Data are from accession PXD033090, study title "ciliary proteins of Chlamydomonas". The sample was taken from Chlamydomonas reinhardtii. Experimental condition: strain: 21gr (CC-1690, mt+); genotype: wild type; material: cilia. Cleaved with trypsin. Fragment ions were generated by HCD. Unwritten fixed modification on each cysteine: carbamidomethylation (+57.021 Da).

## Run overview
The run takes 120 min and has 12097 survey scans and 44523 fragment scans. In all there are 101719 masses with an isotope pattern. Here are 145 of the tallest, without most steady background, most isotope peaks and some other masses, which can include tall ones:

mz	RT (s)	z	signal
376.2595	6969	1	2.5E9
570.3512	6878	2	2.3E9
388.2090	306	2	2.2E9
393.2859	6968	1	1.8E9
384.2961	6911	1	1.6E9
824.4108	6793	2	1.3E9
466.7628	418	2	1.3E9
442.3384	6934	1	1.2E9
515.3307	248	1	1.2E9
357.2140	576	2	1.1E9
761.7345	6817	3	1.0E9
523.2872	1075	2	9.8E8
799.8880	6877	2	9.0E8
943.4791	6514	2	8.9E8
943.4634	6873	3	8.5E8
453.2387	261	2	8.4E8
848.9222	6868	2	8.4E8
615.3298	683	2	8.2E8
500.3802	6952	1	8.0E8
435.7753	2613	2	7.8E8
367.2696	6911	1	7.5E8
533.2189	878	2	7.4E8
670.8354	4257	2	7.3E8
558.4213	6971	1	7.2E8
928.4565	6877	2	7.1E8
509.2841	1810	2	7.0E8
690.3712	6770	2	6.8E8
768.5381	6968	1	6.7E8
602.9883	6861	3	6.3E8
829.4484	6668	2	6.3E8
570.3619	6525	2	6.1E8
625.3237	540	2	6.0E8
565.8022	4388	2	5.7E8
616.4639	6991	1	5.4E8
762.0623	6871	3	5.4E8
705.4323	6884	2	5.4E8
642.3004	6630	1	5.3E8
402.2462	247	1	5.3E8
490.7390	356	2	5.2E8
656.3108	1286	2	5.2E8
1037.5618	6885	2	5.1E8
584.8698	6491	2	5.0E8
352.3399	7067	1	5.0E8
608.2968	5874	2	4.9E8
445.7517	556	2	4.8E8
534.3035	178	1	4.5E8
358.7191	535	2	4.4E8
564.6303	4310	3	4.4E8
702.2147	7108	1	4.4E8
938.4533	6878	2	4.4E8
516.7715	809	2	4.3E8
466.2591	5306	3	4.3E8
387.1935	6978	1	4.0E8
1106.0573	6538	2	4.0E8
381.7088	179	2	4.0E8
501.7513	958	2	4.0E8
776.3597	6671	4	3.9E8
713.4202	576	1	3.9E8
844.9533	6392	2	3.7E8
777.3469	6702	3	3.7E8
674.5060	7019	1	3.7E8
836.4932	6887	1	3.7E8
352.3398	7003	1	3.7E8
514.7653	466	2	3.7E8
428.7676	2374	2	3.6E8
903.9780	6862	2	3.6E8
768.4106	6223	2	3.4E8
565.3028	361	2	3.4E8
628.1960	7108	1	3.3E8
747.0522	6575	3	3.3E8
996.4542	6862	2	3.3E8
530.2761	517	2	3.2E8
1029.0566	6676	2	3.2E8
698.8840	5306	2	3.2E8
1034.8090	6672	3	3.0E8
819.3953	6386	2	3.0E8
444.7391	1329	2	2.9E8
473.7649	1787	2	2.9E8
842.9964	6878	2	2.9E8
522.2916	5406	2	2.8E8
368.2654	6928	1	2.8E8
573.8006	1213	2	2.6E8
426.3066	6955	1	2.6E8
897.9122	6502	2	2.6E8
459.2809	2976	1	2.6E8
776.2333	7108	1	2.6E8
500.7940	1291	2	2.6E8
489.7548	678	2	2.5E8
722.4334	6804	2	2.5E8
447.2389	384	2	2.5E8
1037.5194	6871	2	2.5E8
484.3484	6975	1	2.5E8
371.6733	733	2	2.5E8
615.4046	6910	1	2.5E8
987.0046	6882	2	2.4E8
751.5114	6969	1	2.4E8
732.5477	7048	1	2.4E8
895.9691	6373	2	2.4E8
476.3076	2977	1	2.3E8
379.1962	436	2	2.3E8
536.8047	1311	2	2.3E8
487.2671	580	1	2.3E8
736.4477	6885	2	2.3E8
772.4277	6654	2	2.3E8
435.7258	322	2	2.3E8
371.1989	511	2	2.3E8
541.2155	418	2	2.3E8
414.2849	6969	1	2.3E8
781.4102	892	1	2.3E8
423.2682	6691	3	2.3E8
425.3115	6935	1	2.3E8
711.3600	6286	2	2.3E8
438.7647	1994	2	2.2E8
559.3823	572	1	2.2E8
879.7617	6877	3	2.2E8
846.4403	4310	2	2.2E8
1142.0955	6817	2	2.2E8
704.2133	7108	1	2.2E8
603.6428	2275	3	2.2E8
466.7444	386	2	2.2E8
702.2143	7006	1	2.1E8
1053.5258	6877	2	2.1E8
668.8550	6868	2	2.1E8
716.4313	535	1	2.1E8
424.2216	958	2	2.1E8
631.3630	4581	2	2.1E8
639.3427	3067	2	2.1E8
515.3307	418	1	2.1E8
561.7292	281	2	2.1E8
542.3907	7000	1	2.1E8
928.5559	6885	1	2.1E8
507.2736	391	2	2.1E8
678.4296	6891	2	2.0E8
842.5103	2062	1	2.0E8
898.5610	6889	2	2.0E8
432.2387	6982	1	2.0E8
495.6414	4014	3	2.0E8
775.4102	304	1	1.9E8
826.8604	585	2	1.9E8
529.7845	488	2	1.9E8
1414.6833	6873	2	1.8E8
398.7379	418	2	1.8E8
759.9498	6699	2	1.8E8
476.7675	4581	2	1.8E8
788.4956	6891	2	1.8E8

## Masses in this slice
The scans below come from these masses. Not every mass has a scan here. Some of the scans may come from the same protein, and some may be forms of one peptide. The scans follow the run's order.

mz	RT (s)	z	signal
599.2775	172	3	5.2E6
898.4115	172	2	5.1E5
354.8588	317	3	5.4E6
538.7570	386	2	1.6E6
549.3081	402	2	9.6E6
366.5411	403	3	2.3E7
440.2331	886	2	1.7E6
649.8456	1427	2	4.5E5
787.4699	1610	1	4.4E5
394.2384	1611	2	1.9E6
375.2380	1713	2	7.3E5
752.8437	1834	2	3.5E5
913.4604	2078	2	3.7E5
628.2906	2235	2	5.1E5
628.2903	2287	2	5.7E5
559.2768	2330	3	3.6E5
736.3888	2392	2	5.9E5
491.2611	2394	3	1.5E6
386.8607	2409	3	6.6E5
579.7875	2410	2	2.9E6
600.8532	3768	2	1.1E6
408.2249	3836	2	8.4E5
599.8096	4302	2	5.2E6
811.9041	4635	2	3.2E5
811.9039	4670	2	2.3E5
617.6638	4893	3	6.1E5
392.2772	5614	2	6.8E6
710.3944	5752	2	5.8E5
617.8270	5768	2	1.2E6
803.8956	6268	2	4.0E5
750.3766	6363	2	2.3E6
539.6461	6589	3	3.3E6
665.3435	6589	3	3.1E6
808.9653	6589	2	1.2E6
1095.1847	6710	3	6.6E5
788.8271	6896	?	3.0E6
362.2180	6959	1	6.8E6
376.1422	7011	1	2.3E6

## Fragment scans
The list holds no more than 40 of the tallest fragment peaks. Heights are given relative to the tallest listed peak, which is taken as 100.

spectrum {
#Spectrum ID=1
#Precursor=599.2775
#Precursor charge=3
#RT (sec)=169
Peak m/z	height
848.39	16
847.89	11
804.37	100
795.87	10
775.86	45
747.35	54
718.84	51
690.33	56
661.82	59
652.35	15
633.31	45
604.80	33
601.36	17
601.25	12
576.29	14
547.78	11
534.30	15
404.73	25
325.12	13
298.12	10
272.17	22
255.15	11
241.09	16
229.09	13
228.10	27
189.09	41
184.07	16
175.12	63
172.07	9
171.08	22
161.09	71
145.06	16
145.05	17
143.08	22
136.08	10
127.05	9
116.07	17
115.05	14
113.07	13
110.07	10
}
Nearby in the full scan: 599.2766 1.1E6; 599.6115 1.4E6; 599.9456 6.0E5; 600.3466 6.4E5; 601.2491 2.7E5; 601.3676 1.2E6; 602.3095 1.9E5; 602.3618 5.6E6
First choice: TSGGGGGGGGGGGGDRPVSGHR
ID confidence: 99%
Marked peaks: immonium H 110.07, int(GG) 115.05, int(SG-H2O) 127.05, int(SG) 145.06, a2+ 161.09, b2-H2O+ 171.08, int(GGG) 172.07, y1+ 175.12, b2+ 189.09, b3-H2O+ 228.10, int(GGGG) 229.09, y7++ 404.73, y11++ 547.78, y12++ 576.29, y13++ 604.80, y14++ 633.31, y6+ 652.35, y15++ 661.82, y16++ 690.33, y17++ 718.84, y18++ 747.35, y19++ 775.86, y20++ 804.37, y21++ 847.89, y21++ M+1 848.39

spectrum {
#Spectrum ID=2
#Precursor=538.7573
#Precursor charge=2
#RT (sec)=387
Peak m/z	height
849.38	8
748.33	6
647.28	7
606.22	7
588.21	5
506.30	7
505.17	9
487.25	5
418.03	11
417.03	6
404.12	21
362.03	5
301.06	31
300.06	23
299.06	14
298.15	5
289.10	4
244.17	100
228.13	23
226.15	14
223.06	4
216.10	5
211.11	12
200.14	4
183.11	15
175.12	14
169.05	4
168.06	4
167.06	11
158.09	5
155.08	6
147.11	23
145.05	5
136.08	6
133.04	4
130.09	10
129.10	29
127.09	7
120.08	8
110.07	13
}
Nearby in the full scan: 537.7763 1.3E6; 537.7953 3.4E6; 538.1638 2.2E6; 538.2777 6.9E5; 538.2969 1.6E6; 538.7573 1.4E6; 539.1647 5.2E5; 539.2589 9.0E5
First choice: LNTTCGADPK
ID confidence: 99%
Marked peaks: y1-H2O+ 129.10, y1-NH3+ 130.09, immonium C(cam) 133.04, y1+ 147.11, a2+ 200.14, b2-NH3+ 211.11, y2-H2O+ 226.15, b2+ 228.13, y2+ 244.17, int(CGA) 289.10, int(CGAD) 404.12, y5+ 487.25, b6+ 647.28, y7+ 748.33, y8+ 849.38

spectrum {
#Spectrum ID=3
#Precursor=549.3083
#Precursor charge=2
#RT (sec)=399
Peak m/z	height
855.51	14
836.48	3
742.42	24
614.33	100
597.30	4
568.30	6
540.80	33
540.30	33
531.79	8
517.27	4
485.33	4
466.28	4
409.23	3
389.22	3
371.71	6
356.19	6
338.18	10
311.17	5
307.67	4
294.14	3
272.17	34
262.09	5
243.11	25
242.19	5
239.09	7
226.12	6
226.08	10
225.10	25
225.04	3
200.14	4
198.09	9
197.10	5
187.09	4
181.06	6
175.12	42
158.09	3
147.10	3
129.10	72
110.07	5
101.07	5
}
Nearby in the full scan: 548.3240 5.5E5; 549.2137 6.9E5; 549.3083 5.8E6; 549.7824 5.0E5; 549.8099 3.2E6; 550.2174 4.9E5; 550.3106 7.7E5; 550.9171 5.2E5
First choice: QNIKPQVDR
ID confidence: 99%
Marked peaks: a1+ 101.07, y1-NH3+ 158.09, y1+ 175.12, b2-H2O+ 225.10, b2-NH3+ 226.08, int(PQ) 226.12, int(IK) 242.19, b2+ 243.11, y5++ 307.67, b3-H2O+ 338.18, b3+ 356.19, y6++ 371.71, y3+ 389.22, b4-H2O+ 466.28, y4+ 517.27, precursor-H2O++ 540.30, precursor-NH3++ 540.80, y5-NH3+ 597.30, y5+ 614.33, y6+ 742.42, y7+ 855.51

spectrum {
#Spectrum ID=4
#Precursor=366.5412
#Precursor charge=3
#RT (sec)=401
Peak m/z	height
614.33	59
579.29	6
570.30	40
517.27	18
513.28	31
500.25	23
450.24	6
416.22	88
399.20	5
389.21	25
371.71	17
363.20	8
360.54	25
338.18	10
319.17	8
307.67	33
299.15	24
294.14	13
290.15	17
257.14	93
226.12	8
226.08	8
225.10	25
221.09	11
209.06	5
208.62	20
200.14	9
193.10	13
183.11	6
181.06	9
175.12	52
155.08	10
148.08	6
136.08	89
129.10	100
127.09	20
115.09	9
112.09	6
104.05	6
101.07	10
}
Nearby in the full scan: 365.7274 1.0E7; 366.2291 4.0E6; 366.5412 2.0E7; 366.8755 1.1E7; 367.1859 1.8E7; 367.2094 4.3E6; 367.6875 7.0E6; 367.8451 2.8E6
The same neutral mass as scan 3, in a different charge state and at about the same time. Recurring here: scan 3's y1+, y3+, y4+, y5+, y5++ and y6++.
First choice: QNIKPQVDR
ID confidence: 99%
Marked peaks: a1+ 101.07, immonium R-NH3 112.09, y1+ 175.12, b2-H2O+ 225.10, b2-NH3+ 226.08, y2+ 290.15, y5-NH3++ 299.15, y5++ 307.67, b3-H2O+ 338.18, precursor-H2O+++ 360.54, y6-NH3++ 363.20, y6++ 371.71, y3+ 389.21, y4-NH3+ 500.25, y4+ 517.27, y5+ 614.33

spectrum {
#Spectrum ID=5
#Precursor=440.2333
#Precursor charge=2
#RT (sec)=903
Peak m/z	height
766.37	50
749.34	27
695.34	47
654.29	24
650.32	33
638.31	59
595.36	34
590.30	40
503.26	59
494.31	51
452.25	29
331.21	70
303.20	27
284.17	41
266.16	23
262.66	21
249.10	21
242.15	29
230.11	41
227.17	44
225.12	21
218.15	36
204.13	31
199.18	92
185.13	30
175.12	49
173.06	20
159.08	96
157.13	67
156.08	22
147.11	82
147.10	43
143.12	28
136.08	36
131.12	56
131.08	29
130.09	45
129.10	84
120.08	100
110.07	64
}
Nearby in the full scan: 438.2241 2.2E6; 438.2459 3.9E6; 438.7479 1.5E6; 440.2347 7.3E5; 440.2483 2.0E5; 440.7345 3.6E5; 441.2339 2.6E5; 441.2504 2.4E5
First choice: IAGYGDVGK
ID confidence: 99%
Marked peaks: y1-H2O+ 129.10, y1-NH3+ 130.09, immonium Y 136.08, y1+ 147.11, a2+ 157.13, b2+ 185.13, y2+ 204.13, b3+ 242.15, y3+ 303.20, y6+ 638.31, y7+ 695.34, y8-NH3+ 749.34, y8+ 766.37

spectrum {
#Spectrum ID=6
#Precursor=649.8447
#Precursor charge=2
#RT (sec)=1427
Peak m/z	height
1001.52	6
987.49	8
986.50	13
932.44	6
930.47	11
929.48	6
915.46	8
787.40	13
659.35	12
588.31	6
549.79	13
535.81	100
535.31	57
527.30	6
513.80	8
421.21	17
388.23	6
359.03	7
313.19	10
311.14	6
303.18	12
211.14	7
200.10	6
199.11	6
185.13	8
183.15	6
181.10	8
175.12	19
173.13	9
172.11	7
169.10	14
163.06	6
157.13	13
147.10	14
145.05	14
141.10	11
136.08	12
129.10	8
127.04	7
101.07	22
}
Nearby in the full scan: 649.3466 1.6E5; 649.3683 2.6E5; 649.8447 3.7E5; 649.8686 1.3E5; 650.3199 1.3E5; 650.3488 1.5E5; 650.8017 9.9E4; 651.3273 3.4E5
First choice: ALQAQQAAEAAAR
ID confidence: 99%
Marked peaks: immonium Q 101.07, a2+ 157.13, y1+ 175.12, b2+ 185.13, b3+ 313.19, y4+ 388.23, y6+ 588.31, y7+ 659.35, y8+ 787.40, y9+ 915.46, y10+ 986.50

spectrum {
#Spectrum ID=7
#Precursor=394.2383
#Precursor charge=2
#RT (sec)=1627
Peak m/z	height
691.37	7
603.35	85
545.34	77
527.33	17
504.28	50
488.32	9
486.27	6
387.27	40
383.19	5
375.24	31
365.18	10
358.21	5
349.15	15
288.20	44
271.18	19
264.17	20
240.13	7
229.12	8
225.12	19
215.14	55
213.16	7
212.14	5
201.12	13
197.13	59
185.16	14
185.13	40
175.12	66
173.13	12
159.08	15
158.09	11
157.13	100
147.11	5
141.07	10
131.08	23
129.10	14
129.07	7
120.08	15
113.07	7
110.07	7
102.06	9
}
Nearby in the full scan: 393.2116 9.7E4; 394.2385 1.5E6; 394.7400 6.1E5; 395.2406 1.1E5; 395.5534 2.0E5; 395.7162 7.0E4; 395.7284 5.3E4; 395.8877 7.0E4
First choice: ALVESLR
ID confidence: 90%
Marked peaks: immonium E 102.06, a2+ 157.13, y1-NH3+ 158.09, int(SL-CO) 173.13, y1+ 175.12, b2+ 185.13, int(LV-CO) 185.16, int(SL) 201.12, int(LV) 213.16, int(VE) 229.12, y2-NH3+ 271.18, y2+ 288.20, y3-NH3+ 358.21, y3+ 375.24, y4-H2O+ 486.27, y4+ 504.28, y5+ 603.35

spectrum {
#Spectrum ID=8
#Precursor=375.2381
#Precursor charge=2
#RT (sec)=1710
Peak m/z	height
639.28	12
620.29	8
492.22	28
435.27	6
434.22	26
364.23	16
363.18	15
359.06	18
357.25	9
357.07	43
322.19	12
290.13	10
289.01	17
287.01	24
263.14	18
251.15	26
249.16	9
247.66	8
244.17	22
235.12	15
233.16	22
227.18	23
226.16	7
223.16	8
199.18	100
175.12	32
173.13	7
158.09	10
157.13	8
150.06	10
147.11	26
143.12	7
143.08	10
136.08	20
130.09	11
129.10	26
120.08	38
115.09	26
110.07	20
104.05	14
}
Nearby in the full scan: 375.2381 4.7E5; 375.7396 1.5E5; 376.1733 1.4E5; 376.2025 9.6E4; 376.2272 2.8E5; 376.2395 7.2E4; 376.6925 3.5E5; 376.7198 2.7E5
First choice: AALHLPK
ID confidence: 80%
Could also be: other 20%
Marked peaks: immonium H 110.07, a2+ 115.09, y1-H2O+ 129.10, y1-NH3+ 130.09, b2+ 143.08, y1+ 147.11, y2-H2O+ 226.16, y2+ 244.17, y4++ 247.66, y3+ 357.25

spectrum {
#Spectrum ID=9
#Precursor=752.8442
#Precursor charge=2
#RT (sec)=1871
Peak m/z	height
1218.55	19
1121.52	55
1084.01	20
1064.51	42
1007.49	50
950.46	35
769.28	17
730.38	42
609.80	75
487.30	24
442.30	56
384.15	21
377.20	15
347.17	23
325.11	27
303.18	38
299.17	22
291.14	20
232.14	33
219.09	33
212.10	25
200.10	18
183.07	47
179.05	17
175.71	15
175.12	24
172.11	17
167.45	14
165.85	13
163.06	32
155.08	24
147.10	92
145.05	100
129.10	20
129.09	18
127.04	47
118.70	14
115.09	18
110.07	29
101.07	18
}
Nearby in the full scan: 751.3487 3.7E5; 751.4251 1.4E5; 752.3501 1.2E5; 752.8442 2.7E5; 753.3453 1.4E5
First choice: GDGGPGGGGYGGEALAGR
ID confidence: 99%
Marked peaks: y1+ 175.12, int(GGP) 212.10, y2+ 232.14, y3+ 303.18, b5+ 384.15, y5+ 487.30, y14++ 609.80, y8+ 730.38, y10+ 950.46, y11+ 1007.49, y12+ 1064.51, y13+ 1121.52

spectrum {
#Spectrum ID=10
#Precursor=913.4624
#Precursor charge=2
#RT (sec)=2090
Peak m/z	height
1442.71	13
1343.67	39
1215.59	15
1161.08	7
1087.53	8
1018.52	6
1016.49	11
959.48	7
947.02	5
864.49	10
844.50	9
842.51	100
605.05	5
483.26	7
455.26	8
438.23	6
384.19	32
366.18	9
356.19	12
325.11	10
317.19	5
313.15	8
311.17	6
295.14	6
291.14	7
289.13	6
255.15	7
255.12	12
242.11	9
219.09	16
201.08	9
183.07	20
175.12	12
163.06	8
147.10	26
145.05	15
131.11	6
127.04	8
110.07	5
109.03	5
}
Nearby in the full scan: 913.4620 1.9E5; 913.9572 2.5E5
First choice: PGSAAVGAGAAGGGGSAGTSPIR
ID confidence: 90%
Marked peaks: y1+ 175.12, b3+ 242.11, b4-H2O+ 295.14, b4+ 313.15, a5+ 356.19, b5-H2O+ 366.18, b5+ 384.19, y4-NH3+ 455.26, b6+ 483.26, y11+ 959.48, y12+ 1016.49, y13+ 1087.53, y15+ 1215.59, y17+ 1343.67, y18+ 1442.71

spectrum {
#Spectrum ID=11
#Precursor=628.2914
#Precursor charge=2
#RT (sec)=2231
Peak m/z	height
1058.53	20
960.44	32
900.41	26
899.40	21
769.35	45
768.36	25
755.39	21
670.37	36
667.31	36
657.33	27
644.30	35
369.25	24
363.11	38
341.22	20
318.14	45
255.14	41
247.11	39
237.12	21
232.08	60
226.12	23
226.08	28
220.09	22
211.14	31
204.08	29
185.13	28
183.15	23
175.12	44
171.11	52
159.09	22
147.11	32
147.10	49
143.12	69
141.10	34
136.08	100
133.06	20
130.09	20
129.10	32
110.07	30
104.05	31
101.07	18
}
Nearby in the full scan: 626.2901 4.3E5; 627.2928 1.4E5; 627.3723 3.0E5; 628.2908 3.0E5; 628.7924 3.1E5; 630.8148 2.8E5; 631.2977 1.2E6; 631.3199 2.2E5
First choice: GLADMTGGSYQR
ID confidence: 90%
Marked peaks: immonium Q 101.07, immonium M 104.05, immonium Y 136.08, a2+ 143.12, b2+ 171.11, y1+ 175.12, y6+ 667.31, y7+ 768.36, y8+ 899.40

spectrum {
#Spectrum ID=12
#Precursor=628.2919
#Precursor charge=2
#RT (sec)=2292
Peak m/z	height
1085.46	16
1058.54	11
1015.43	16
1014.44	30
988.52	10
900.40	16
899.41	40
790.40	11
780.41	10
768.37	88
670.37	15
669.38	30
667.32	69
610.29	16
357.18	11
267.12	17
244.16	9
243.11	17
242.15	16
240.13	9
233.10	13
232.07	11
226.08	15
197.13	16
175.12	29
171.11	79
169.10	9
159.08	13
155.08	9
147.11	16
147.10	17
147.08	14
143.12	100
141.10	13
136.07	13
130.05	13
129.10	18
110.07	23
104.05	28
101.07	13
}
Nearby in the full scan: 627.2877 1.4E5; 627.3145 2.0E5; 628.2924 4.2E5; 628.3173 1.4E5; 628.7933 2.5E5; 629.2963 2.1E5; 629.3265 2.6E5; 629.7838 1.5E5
Same precursor as scan 11. Recurring here: that scan's b2+, y1+, y6+, y7+ and y8+.
First choice: GLADMTGGSYQR
ID confidence: 99%
Marked peaks: immonium Q 101.07, immonium M 104.05, immonium Y 136.07, a2+ 143.12, int(TG) 159.08, b2+ 171.11, y1+ 175.12, int(MT) 233.10, b3+ 242.15, b4+ 357.18, y5+ 610.29, y6+ 667.32, y7+ 768.37, y8+ 899.41, y9+ 1014.44, y10+ 1085.46

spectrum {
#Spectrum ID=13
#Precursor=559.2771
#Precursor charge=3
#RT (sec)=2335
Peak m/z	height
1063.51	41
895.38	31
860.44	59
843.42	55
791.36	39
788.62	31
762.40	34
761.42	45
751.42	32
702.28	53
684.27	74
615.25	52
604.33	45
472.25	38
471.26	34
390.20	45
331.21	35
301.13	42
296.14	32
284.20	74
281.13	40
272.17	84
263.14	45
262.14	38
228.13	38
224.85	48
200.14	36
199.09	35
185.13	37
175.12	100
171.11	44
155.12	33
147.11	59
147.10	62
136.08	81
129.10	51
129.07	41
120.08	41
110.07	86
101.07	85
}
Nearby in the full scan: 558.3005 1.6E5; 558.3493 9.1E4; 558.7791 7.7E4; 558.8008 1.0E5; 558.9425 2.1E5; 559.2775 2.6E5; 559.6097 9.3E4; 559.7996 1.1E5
First choice: HYGQESLQQTLQDK selected as M+1
ID confidence: 99%
Marked peaks: immonium Q 101.07, immonium H 110.07, y1-H2O+ 129.10, immonium Y 136.08, y1+ 147.11, y2+ 262.14, b2+ 301.13, y3+ 390.20, y5+ 604.33, b5+ 615.25, b6-H2O+ 684.27, b6+ 702.28, y7-NH3+ 843.42, y7+ 860.44

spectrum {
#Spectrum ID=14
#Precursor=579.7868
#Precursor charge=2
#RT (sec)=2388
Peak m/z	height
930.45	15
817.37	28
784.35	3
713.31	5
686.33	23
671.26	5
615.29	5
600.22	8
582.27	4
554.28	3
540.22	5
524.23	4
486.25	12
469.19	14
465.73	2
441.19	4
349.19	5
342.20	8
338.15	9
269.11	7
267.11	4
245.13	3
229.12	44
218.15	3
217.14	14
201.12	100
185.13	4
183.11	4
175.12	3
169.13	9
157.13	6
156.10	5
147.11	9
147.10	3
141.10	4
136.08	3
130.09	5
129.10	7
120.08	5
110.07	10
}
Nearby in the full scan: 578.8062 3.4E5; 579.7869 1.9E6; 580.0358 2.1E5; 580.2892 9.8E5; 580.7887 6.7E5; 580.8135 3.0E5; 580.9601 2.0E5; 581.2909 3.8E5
First choice: DIIMAEHMAK
ID confidence: 99%
Marked peaks: immonium H 110.07, y1-H2O+ 129.10, y1-NH3+ 130.09, y1+ 147.11, a2+ 201.12, int(IM-CO) 217.14, y2+ 218.15, b2+ 229.12, int(IM) 245.13, int(EH) 267.11, int(HM) 269.11, int(AEH) 338.15, b3+ 342.20, y3+ 349.19, y8++ 465.73, int(MAEH) 469.19, y4+ 486.25, y5+ 615.29, y6+ 686.33, y7+ 817.37, y8+ 930.45

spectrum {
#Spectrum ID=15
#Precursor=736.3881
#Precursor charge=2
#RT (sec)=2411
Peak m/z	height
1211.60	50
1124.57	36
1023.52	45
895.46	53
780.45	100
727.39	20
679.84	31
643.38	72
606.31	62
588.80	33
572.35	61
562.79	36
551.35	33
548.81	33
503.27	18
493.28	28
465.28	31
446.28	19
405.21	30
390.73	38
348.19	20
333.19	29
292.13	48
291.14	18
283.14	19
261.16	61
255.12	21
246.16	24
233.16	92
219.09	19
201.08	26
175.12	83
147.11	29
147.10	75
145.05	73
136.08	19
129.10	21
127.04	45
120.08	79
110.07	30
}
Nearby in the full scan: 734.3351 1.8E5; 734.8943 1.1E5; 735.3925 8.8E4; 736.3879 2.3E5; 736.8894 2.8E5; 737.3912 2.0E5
First choice: IFSTQDHAAAAIAR
ID confidence: 99%
Marked peaks: immonium H 110.07, immonium F 120.08, y1+ 175.12, a2+ 233.16, y2+ 246.16, b2+ 261.16, b3+ 348.19, y8++ 390.73, y10-H2O++ 503.27, y11++ 562.79, y6+ 572.35, y12++ 606.31, y7+ 643.38, y13++ 679.84, precursor-H2O++ 727.39, y8+ 780.45, y9+ 895.46, y10+ 1023.52, y11+ 1124.57, y12+ 1211.60

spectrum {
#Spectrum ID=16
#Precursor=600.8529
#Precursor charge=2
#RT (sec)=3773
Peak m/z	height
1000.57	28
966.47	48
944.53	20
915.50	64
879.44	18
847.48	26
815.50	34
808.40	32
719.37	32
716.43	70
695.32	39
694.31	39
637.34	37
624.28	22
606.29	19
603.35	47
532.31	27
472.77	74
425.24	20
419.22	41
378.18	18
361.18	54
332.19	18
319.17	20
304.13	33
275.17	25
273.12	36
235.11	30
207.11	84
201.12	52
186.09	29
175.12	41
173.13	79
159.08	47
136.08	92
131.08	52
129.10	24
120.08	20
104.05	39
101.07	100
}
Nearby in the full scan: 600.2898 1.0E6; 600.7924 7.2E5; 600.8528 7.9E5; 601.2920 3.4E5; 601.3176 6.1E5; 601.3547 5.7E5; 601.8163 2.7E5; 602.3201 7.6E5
First choice: LSGQVLALSNAK
ID confidence: 99%
Marked peaks: immonium Q 101.07, y1-H2O+ 129.10, a2+ 173.13, b2+ 201.12, int(SGQ) 273.12, y3+ 332.19, y4+ 419.22, y5+ 532.31, y6+ 603.35, y7+ 716.43, y8+ 815.50
Looks chimeric with: SAQPVLDLCAK (2+, m/z 601.32): b2+ 159.08, y3+ 378.18, y5+ 606.29, y6+ 719.37, y8+ 915.50

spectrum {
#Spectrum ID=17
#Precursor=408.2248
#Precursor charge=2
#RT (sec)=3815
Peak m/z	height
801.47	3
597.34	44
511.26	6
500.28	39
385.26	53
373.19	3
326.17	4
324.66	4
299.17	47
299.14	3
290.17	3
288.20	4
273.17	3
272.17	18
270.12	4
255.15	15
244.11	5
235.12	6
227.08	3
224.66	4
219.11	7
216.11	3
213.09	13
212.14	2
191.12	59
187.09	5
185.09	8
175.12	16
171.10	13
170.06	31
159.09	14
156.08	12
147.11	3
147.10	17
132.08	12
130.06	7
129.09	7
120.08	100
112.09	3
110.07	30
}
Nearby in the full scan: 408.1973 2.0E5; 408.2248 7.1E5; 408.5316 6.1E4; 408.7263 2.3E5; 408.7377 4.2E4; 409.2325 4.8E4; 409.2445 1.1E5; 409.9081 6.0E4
First choice: AFPDLPR
ID confidence: 99%
Marked peaks: immonium R-NH3 112.09, immonium F 120.08, y1+ 175.12, int(PD-CO) 185.09, a2+ 191.12, int(PD) 213.09, b2+ 219.11, y2-NH3+ 255.15, y2+ 272.17, y5-H2O++ 290.17, y5++ 299.17, int(PDL) 326.17, y3+ 385.26, y4+ 500.28, y5+ 597.34

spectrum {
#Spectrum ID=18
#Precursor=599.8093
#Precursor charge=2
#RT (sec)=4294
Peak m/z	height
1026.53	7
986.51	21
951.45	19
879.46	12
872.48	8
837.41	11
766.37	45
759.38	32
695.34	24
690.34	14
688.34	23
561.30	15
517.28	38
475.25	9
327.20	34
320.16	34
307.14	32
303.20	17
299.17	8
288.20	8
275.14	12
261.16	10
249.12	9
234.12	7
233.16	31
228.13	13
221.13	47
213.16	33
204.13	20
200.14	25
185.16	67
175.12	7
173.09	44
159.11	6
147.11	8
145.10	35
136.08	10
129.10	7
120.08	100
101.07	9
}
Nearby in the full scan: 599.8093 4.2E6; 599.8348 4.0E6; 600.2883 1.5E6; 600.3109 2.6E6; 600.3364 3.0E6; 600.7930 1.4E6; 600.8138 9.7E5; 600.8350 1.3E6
Relative to scan 5, this peptide measures about 319.15 Da heavier. The peaks in common include scan 5's y1+, y2+, y3+, y7+ and y8+. Shifted by that mass: scan 5's b3+ to 561.30 (b6+ here).
First choice: TAFIAGYGDVGK
ID confidence: 99%
Marked peaks: immonium F 120.08, y1-H2O+ 129.10, immonium Y 136.08, a2+ 145.10, y1+ 147.11, b2+ 173.09, y2+ 204.13, int(FI-CO) 233.16, int(FI) 261.16, y3+ 303.20, b3+ 320.16, y5+ 475.25, b6+ 561.30, y7+ 695.34, y8+ 766.37, y9+ 879.46, y10+ 1026.53
Looks chimeric with: LVNLAGNPICK (2+, m/z 599.83): b2+ 213.16, y2+ 307.14, b3+ 327.20, y4+ 517.28, y6+ 688.34, y7+ 759.38, y9+ 986.51

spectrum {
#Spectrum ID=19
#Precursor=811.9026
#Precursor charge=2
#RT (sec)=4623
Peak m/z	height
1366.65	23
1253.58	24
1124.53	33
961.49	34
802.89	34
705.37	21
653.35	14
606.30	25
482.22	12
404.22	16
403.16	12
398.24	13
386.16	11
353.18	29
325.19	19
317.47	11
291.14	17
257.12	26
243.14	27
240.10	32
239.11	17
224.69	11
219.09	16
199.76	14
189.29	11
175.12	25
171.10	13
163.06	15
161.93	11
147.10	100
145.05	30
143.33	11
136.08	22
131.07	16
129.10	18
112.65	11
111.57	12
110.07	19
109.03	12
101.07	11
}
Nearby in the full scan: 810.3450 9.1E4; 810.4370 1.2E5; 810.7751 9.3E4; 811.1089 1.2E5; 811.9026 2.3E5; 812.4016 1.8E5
First choice: QQLEYQQVMAGATR
ID confidence: 99%
Marked peaks: a1+ 101.07, immonium Y 136.08, y1+ 175.12, b2-H2O+ 239.11, b2-NH3+ 240.10, int(LE) 243.14, b2+ 257.12, b3-NH3+ 353.18, y4+ 404.22, b4-NH3+ 482.22, y6+ 606.30, y7+ 705.37, precursor-H2O++ 802.89, y9+ 961.49, y10+ 1124.53, y11+ 1253.58, y12+ 1366.65

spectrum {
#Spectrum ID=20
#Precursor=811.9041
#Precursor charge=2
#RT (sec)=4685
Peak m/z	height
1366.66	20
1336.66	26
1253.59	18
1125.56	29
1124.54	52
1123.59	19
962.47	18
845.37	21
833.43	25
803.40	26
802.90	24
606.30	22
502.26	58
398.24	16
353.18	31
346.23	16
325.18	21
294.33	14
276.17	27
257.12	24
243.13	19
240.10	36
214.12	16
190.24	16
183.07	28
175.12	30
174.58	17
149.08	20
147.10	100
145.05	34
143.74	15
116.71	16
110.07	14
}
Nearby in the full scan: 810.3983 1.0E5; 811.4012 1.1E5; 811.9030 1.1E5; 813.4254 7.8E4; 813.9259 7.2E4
Same precursor as scan 19. Shared peaks include scan 19's b2+, y1+, y6+, y10+, y11+ and y12+.
First choice: QQLEYQQVMAGATR
ID confidence: 99%
Marked peaks: y1+ 175.12, b2-NH3+ 240.10, b2+ 257.12, y2+ 276.17, y7++ 353.18, y6+ 606.30, precursor-H2O++ 802.90, precursor-NH3++ 803.40, y8+ 833.43, y10+ 1124.54, y11+ 1253.59, y12+ 1366.66

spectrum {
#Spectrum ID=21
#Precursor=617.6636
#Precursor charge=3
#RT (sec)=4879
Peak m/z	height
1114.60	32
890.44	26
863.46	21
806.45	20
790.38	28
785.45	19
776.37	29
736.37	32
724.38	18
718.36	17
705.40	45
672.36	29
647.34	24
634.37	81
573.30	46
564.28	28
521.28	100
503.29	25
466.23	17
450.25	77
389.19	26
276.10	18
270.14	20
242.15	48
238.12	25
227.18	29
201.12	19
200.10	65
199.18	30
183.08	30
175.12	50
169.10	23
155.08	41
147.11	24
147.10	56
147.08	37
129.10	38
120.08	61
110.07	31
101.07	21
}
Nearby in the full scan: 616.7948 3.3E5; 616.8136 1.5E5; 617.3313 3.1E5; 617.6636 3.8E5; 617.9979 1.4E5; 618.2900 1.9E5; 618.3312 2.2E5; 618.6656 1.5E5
First choice: AQAGVHTAPGPGTALAGFAR selected as M+1
ID confidence: 99%
Marked peaks: immonium Q 101.07, immonium H 110.07, immonium F 120.08, int(PG) 155.08, int(AP) 169.10, y1+ 175.12, b2-NH3+ 183.08, b2+ 200.10, int(LAG) 242.15, int(TAP) 270.14, y4+ 450.25, y5+ 521.28, b6+ 564.28, y6+ 634.37, y7+ 705.40, b8-H2O+ 718.36, b8+ 736.37, y8+ 806.45, y9+ 863.46, b10+ 890.44, y12+ 1114.60

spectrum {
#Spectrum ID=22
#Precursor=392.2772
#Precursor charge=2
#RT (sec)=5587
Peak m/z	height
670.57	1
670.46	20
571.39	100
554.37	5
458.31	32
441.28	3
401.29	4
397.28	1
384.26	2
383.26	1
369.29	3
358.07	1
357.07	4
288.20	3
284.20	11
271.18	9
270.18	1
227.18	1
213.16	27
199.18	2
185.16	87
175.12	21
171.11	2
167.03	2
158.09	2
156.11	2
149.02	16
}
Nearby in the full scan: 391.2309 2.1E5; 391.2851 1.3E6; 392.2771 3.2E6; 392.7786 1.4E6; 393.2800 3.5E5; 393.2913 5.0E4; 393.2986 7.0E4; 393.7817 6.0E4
First choice: IVLGLIR
ID confidence: 99%
Marked peaks: y1-NH3+ 158.09, int(LG) 171.11, y1+ 175.12, a2+ 185.16, int(LI-CO) 199.18, b2+ 213.16, int(LI) 227.18, int(VLG) 270.18, y2-NH3+ 271.18, int(LGL) 284.20, y2+ 288.20, b4+ 383.26, y3-NH3+ 384.26, int(LGLI) 397.28, y3+ 401.29, y4-NH3+ 441.28, y4+ 458.31, y5-NH3+ 554.37, y5+ 571.39, y6+ 670.46

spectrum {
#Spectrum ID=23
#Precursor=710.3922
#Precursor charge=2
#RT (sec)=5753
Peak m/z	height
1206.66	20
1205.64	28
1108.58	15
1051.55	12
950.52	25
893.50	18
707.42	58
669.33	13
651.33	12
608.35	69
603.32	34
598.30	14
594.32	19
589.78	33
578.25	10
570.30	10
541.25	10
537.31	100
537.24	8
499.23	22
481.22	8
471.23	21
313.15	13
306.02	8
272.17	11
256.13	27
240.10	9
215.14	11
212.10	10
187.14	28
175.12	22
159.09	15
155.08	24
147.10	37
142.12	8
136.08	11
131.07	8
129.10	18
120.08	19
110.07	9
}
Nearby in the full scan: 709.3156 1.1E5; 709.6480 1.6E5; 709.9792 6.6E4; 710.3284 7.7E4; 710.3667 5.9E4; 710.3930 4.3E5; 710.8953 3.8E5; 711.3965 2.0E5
First choice: LTPGTGWVAPPAPR
ID confidence: 99%
Marked peaks: int(PG) 155.08, immonium W 159.09, y1+ 175.12, a2+ 187.14, b2+ 215.14, int(TPG) 256.13, y2+ 272.17, int(PGTG) 313.15, int(PGTGW) 499.23, y5+ 537.31, y12-H2O++ 594.32, int(PGTGWV) 598.30, y12++ 603.32, y6+ 608.35, y7+ 707.42, y8+ 893.50, y9+ 950.52, y11+ 1108.58, y12+ 1205.64

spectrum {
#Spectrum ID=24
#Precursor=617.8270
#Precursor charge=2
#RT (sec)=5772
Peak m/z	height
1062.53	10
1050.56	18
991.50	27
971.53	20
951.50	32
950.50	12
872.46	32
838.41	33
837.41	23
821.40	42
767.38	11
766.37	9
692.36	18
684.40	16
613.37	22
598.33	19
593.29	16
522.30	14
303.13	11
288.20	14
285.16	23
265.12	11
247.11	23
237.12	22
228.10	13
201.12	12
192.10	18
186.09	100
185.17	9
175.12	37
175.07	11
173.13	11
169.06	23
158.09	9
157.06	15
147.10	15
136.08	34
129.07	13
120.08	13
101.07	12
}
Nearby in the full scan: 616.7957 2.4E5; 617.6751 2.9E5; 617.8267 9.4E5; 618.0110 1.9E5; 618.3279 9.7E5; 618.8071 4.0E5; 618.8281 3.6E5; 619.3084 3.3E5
First choice: GQVLAEDLSFR
ID confidence: 99%
Marked peaks: immonium Q 101.07, immonium F 120.08, a2+ 158.09, b2-NH3+ 169.06, y1+ 175.12, b2+ 186.09, b3+ 285.16, y4+ 522.30, y6+ 766.37, y7+ 837.41, y8+ 950.50
Looks chimeric with: YTVGMAPVELR (2+, m/z 618.33): b2+ 265.12, y2+ 288.20, y5+ 613.37, y6+ 684.40, y8+ 872.46, y9+ 971.53

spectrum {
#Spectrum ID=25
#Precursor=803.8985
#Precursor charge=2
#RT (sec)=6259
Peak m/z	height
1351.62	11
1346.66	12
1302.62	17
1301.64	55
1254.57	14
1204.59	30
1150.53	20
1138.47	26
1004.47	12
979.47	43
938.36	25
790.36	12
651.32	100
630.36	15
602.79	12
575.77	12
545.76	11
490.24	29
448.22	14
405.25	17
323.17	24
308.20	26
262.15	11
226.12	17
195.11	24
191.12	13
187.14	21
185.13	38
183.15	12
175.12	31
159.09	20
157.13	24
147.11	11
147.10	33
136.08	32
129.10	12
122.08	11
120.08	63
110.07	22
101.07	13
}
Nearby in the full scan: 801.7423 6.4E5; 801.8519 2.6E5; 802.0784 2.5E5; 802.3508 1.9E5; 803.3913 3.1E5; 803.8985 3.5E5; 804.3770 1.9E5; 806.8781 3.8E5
First choice: IAAPSYEELCGQIR
ID confidence: 75%
Could also be: other 25%
Marked peaks: immonium Q 101.07, immonium Y 136.08, a2+ 157.13, y1+ 175.12, b2+ 185.13, y9-NH3++ 575.77, y8+ 1004.47, y9-NH3+ 1150.53, y10+ 1254.57, y11+ 1351.62

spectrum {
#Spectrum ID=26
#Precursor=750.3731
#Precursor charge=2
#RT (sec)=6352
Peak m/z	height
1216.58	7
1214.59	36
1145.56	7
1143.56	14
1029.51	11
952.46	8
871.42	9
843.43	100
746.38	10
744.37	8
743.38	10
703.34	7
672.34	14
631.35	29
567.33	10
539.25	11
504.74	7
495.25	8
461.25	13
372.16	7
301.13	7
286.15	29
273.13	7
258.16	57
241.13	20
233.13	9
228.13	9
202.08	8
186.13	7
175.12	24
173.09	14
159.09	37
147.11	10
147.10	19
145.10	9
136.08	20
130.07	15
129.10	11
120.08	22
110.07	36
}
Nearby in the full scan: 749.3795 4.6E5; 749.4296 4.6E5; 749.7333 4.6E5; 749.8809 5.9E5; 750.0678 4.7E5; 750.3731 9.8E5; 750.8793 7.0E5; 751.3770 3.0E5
First choice: WVANWPDAVGQTR
ID confidence: 99%
Marked peaks: immonium W 159.09, y1+ 175.12, int(AVG) 228.13, a2+ 258.16, int(NW-CO) 273.13, b2+ 286.15, int(NW) 301.13, int(ANW) 372.16, y4+ 461.25, y6+ 631.35, y7+ 746.38, y8+ 843.43, y9+ 1029.51, y10+ 1143.56, y11+ 1214.59

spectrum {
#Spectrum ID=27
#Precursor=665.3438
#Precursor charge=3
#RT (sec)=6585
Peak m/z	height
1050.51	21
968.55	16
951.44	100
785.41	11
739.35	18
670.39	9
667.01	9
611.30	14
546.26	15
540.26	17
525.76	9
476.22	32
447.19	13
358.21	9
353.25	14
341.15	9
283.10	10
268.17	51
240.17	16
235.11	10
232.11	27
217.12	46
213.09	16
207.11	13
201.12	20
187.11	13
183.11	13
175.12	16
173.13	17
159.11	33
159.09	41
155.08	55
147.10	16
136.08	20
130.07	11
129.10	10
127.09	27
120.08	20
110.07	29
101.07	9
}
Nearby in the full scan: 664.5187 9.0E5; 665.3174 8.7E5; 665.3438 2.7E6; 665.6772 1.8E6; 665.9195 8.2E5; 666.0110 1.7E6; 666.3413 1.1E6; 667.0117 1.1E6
First choice: GPLISFETVVPDQAGGHGGR
ID confidence: 90%
Marked peaks: immonium Q 101.07, immonium H 110.07, immonium F 120.08, a2+ 127.09, b2+ 155.08, int(IS-CO) 173.13, y1+ 175.12, int(IS-H2O) 183.11, int(IS) 201.12, int(SF-CO) 207.11, int(PD) 213.09, int(SF) 235.11, a3+ 240.17, b3+ 268.17, int(PDQ) 341.15, y10++ 476.22, y11++ 525.76, y6+ 540.26, y7+ 611.30, y10+ 951.44, y11+ 1050.51

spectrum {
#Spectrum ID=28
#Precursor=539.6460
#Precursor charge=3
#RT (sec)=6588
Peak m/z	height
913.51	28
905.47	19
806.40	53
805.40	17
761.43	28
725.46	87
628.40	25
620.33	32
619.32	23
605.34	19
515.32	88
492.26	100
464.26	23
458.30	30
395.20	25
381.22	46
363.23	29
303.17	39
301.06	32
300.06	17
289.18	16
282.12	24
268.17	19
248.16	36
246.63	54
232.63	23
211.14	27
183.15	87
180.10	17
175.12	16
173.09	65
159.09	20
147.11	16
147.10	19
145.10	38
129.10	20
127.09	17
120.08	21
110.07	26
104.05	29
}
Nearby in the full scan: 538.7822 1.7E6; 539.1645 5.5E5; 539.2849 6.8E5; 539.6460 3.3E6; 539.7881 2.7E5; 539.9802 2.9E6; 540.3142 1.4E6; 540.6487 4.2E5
First choice: PLSGHLVGMPIGPLTK
ID confidence: 99%
Marked peaks: immonium M 104.05, immonium H 110.07, y1-H2O+ 129.10, y1+ 147.11, a2+ 183.15, b2+ 211.14, b5++ 246.63, y2+ 248.16, int(PIG) 268.17, int(SGH) 282.12, b6++ 303.17, y7++ 363.23, b8++ 381.22, int(LSGH) 395.20, y4+ 458.30, a5+ 464.26, b5+ 492.26, y5+ 515.32, b6+ 605.34, y6+ 628.40, y7+ 725.46, b8+ 761.43, y9+ 913.51

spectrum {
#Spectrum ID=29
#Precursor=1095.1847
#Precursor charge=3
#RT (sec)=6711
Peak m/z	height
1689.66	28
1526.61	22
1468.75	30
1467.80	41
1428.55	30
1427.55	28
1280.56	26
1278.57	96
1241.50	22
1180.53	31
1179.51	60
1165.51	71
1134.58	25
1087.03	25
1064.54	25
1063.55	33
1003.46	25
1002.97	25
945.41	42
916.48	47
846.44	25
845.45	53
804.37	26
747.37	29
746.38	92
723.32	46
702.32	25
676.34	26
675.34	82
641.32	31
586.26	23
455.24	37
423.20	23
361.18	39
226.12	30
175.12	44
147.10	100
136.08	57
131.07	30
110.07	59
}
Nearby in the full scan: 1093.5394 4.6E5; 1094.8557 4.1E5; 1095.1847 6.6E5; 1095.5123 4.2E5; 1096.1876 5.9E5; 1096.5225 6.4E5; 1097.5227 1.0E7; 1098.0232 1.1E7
First choice: HTYTAGAAGDYAVPAGATNTEEAFAVAGSAVGER selected as M+1
ID confidence: 90%
Marked peaks: immonium H 110.07, immonium Y 136.08, y1+ 175.12, int(PAG) 226.12, y3+ 361.18, y7+ 675.34, b7+ 702.32, y8+ 746.38, y15++ 747.37, y9+ 845.45, y10+ 916.48, b10+ 945.41, y21++ 1002.97, y11+ 1063.55, y12+ 1134.58, b12+ 1179.51, b13+ 1278.57

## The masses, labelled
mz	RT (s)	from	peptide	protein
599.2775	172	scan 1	TSGGGGGGGGGGGGDRPVSGHR	Uncharacterized protein (A0A2K3DSB2)
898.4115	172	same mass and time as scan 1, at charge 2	TSGGGGGGGGGGGGDRPVSGHR	Uncharacterized protein (A0A2K3DSB2)
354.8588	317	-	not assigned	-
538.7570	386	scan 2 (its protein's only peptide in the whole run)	LNTTCGADPK	PhoD-like phosphatase domain-containing protein (A0A2K3E7N6) (rests on one peptide)
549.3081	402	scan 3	QNIKPQVDR	Adenosylhomocysteinase (A8IXE0)
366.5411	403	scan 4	QNIKPQVDR	Adenosylhomocysteinase (A8IXE0)
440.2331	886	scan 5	IAGYGDVGK	Adenosylhomocysteinase (A8IXE0)
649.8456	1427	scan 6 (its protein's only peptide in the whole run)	ALQAQQAAEAAAR	Peptidase S9 prolyl oligopeptidase catalytic domain-containing protein (A0A2K3CVC6) (rests on one peptide)
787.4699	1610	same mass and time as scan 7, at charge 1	ALVESLR	Uncharacterized protein (A0A2K3CXT5)
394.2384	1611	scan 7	ALVESLR	Uncharacterized protein (A0A2K3CXT5)
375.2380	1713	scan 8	AALHLPK (uncertain)	Adenosylhomocysteinase (A8IXE0), if the peptide is right
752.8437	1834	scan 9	GDGGPGGGGYGGEALAGR	Uncharacterized protein (A0A2K3E6D0)
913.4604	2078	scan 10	PGSAAVGAGAAGGGGSAGTSPIR	Uncharacterized protein (A0A2K3DSB2)
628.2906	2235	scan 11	GLADMTGGSYQR	Uncharacterized protein (A0A2K3DSB2)
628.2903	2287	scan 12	GLADMTGGSYQR	Uncharacterized protein (A0A2K3DSB2)
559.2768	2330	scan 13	HYGQESLQQTLQDK selected as M+1	Uncharacterized protein (A0A2K3DSB2)
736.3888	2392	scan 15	IFSTQDHAAAAIAR	Adenosylhomocysteinase (A8IXE0)
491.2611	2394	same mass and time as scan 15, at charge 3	IFSTQDHAAAAIAR	Adenosylhomocysteinase (A8IXE0)
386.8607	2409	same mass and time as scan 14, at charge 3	DIIMAEHMAK	Adenosylhomocysteinase (A8IXE0)
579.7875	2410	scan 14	DIIMAEHMAK	Adenosylhomocysteinase (A8IXE0)
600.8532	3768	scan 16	LSGQVLALSNAK	Uncharacterized protein (A0A2K3E6D0)
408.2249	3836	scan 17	AFPDLPR	Uncharacterized protein (A0A2K3DSB2)
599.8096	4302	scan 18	TAFIAGYGDVGK	Adenosylhomocysteinase (A8IXE0)
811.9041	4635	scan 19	QQLEYQQVMAGATR	Uncharacterized protein (A0A2K3E6D0)
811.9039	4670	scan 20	QQLEYQQVMAGATR	Uncharacterized protein (A0A2K3E6D0)
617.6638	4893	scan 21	AQAGVHTAPGPGTALAGFAR selected as M+1	Uncharacterized protein (A0A2K3DSB2)
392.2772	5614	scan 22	IVLGLIR	Adenosylhomocysteinase (A8IXE0)
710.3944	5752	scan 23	LTPGTGWVAPPAPR	Uncharacterized protein (A0A2K3DSB2)
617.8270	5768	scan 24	GQVLAEDLSFR	Uncharacterized protein (A0A2K3CXT5)
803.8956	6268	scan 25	IAAPSYEELCGQIR (uncertain)	Uncharacterized protein (A0A2K3E6D0), if the peptide is right
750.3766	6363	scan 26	WVANWPDAVGQTR	Uncharacterized protein (A0A2K3DSB2)
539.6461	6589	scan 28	PLSGHLVGMPIGPLTK	Uncharacterized protein (A0A2K3CXT5)
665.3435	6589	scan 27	GPLISFETVVPDQAGGHGGR	Uncharacterized protein (A0A2K3E6D0)
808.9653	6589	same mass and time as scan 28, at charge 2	PLSGHLVGMPIGPLTK	Uncharacterized protein (A0A2K3CXT5)
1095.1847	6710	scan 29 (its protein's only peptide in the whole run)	HTYTAGAAGDYAVPAGATNTEEAFAVAGSAVGER selected as M+1	PhoD-like phosphatase domain-containing protein (A0A2K3E7N6) (rests on one peptide)
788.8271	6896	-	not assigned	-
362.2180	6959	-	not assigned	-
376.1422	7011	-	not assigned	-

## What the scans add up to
- Scans 1, 10, 11, 12, 13, 17, 21, 23 and 26: 8 peptides of Uncharacterized protein (CHLRE_05g243801v5, A0A2K3DSB2). These scans cover residues 8-21, 584-596, 666-677, 930-952, 1124-1145, 1392-1398, 1410-1423 and 1733-1752 of its 1772 residues.
- Scans 2 and 29: 2 peptides of PhoD-like phosphatase domain-containing protein (CHLRE_01g044900v5, A0A2K3E7N6). These scans cover residues 115-148 and 162-171 of its 657 residues.
- Scans 3, 4, 5, 14, 15, 18 and 22: 6 peptides of Adenosylhomocysteinase (CHLRE_03g204250v5, A8IXE0). These scans cover residues 87-100, 175-181, 263-274, 328-337 and 368-376 of its 483 residues. Scan 8 may belong here too.
- Scans 7, 24 and 28: 3 peptides of Uncharacterized protein (CHLRE_14g618300v5, A0A2K3CXT5). These scans cover residues 198-208, 248-254 and 274-289 of its 454 residues.
- Scans 9, 16, 19, 20 and 27: 4 peptides of Uncharacterized protein (CHLRE_01g025600v5, A0A2K3E6D0). These scans cover residues 60-71, 199-212, 315-334 and 574-591 of its 593 residues. Scan 25 may belong here too.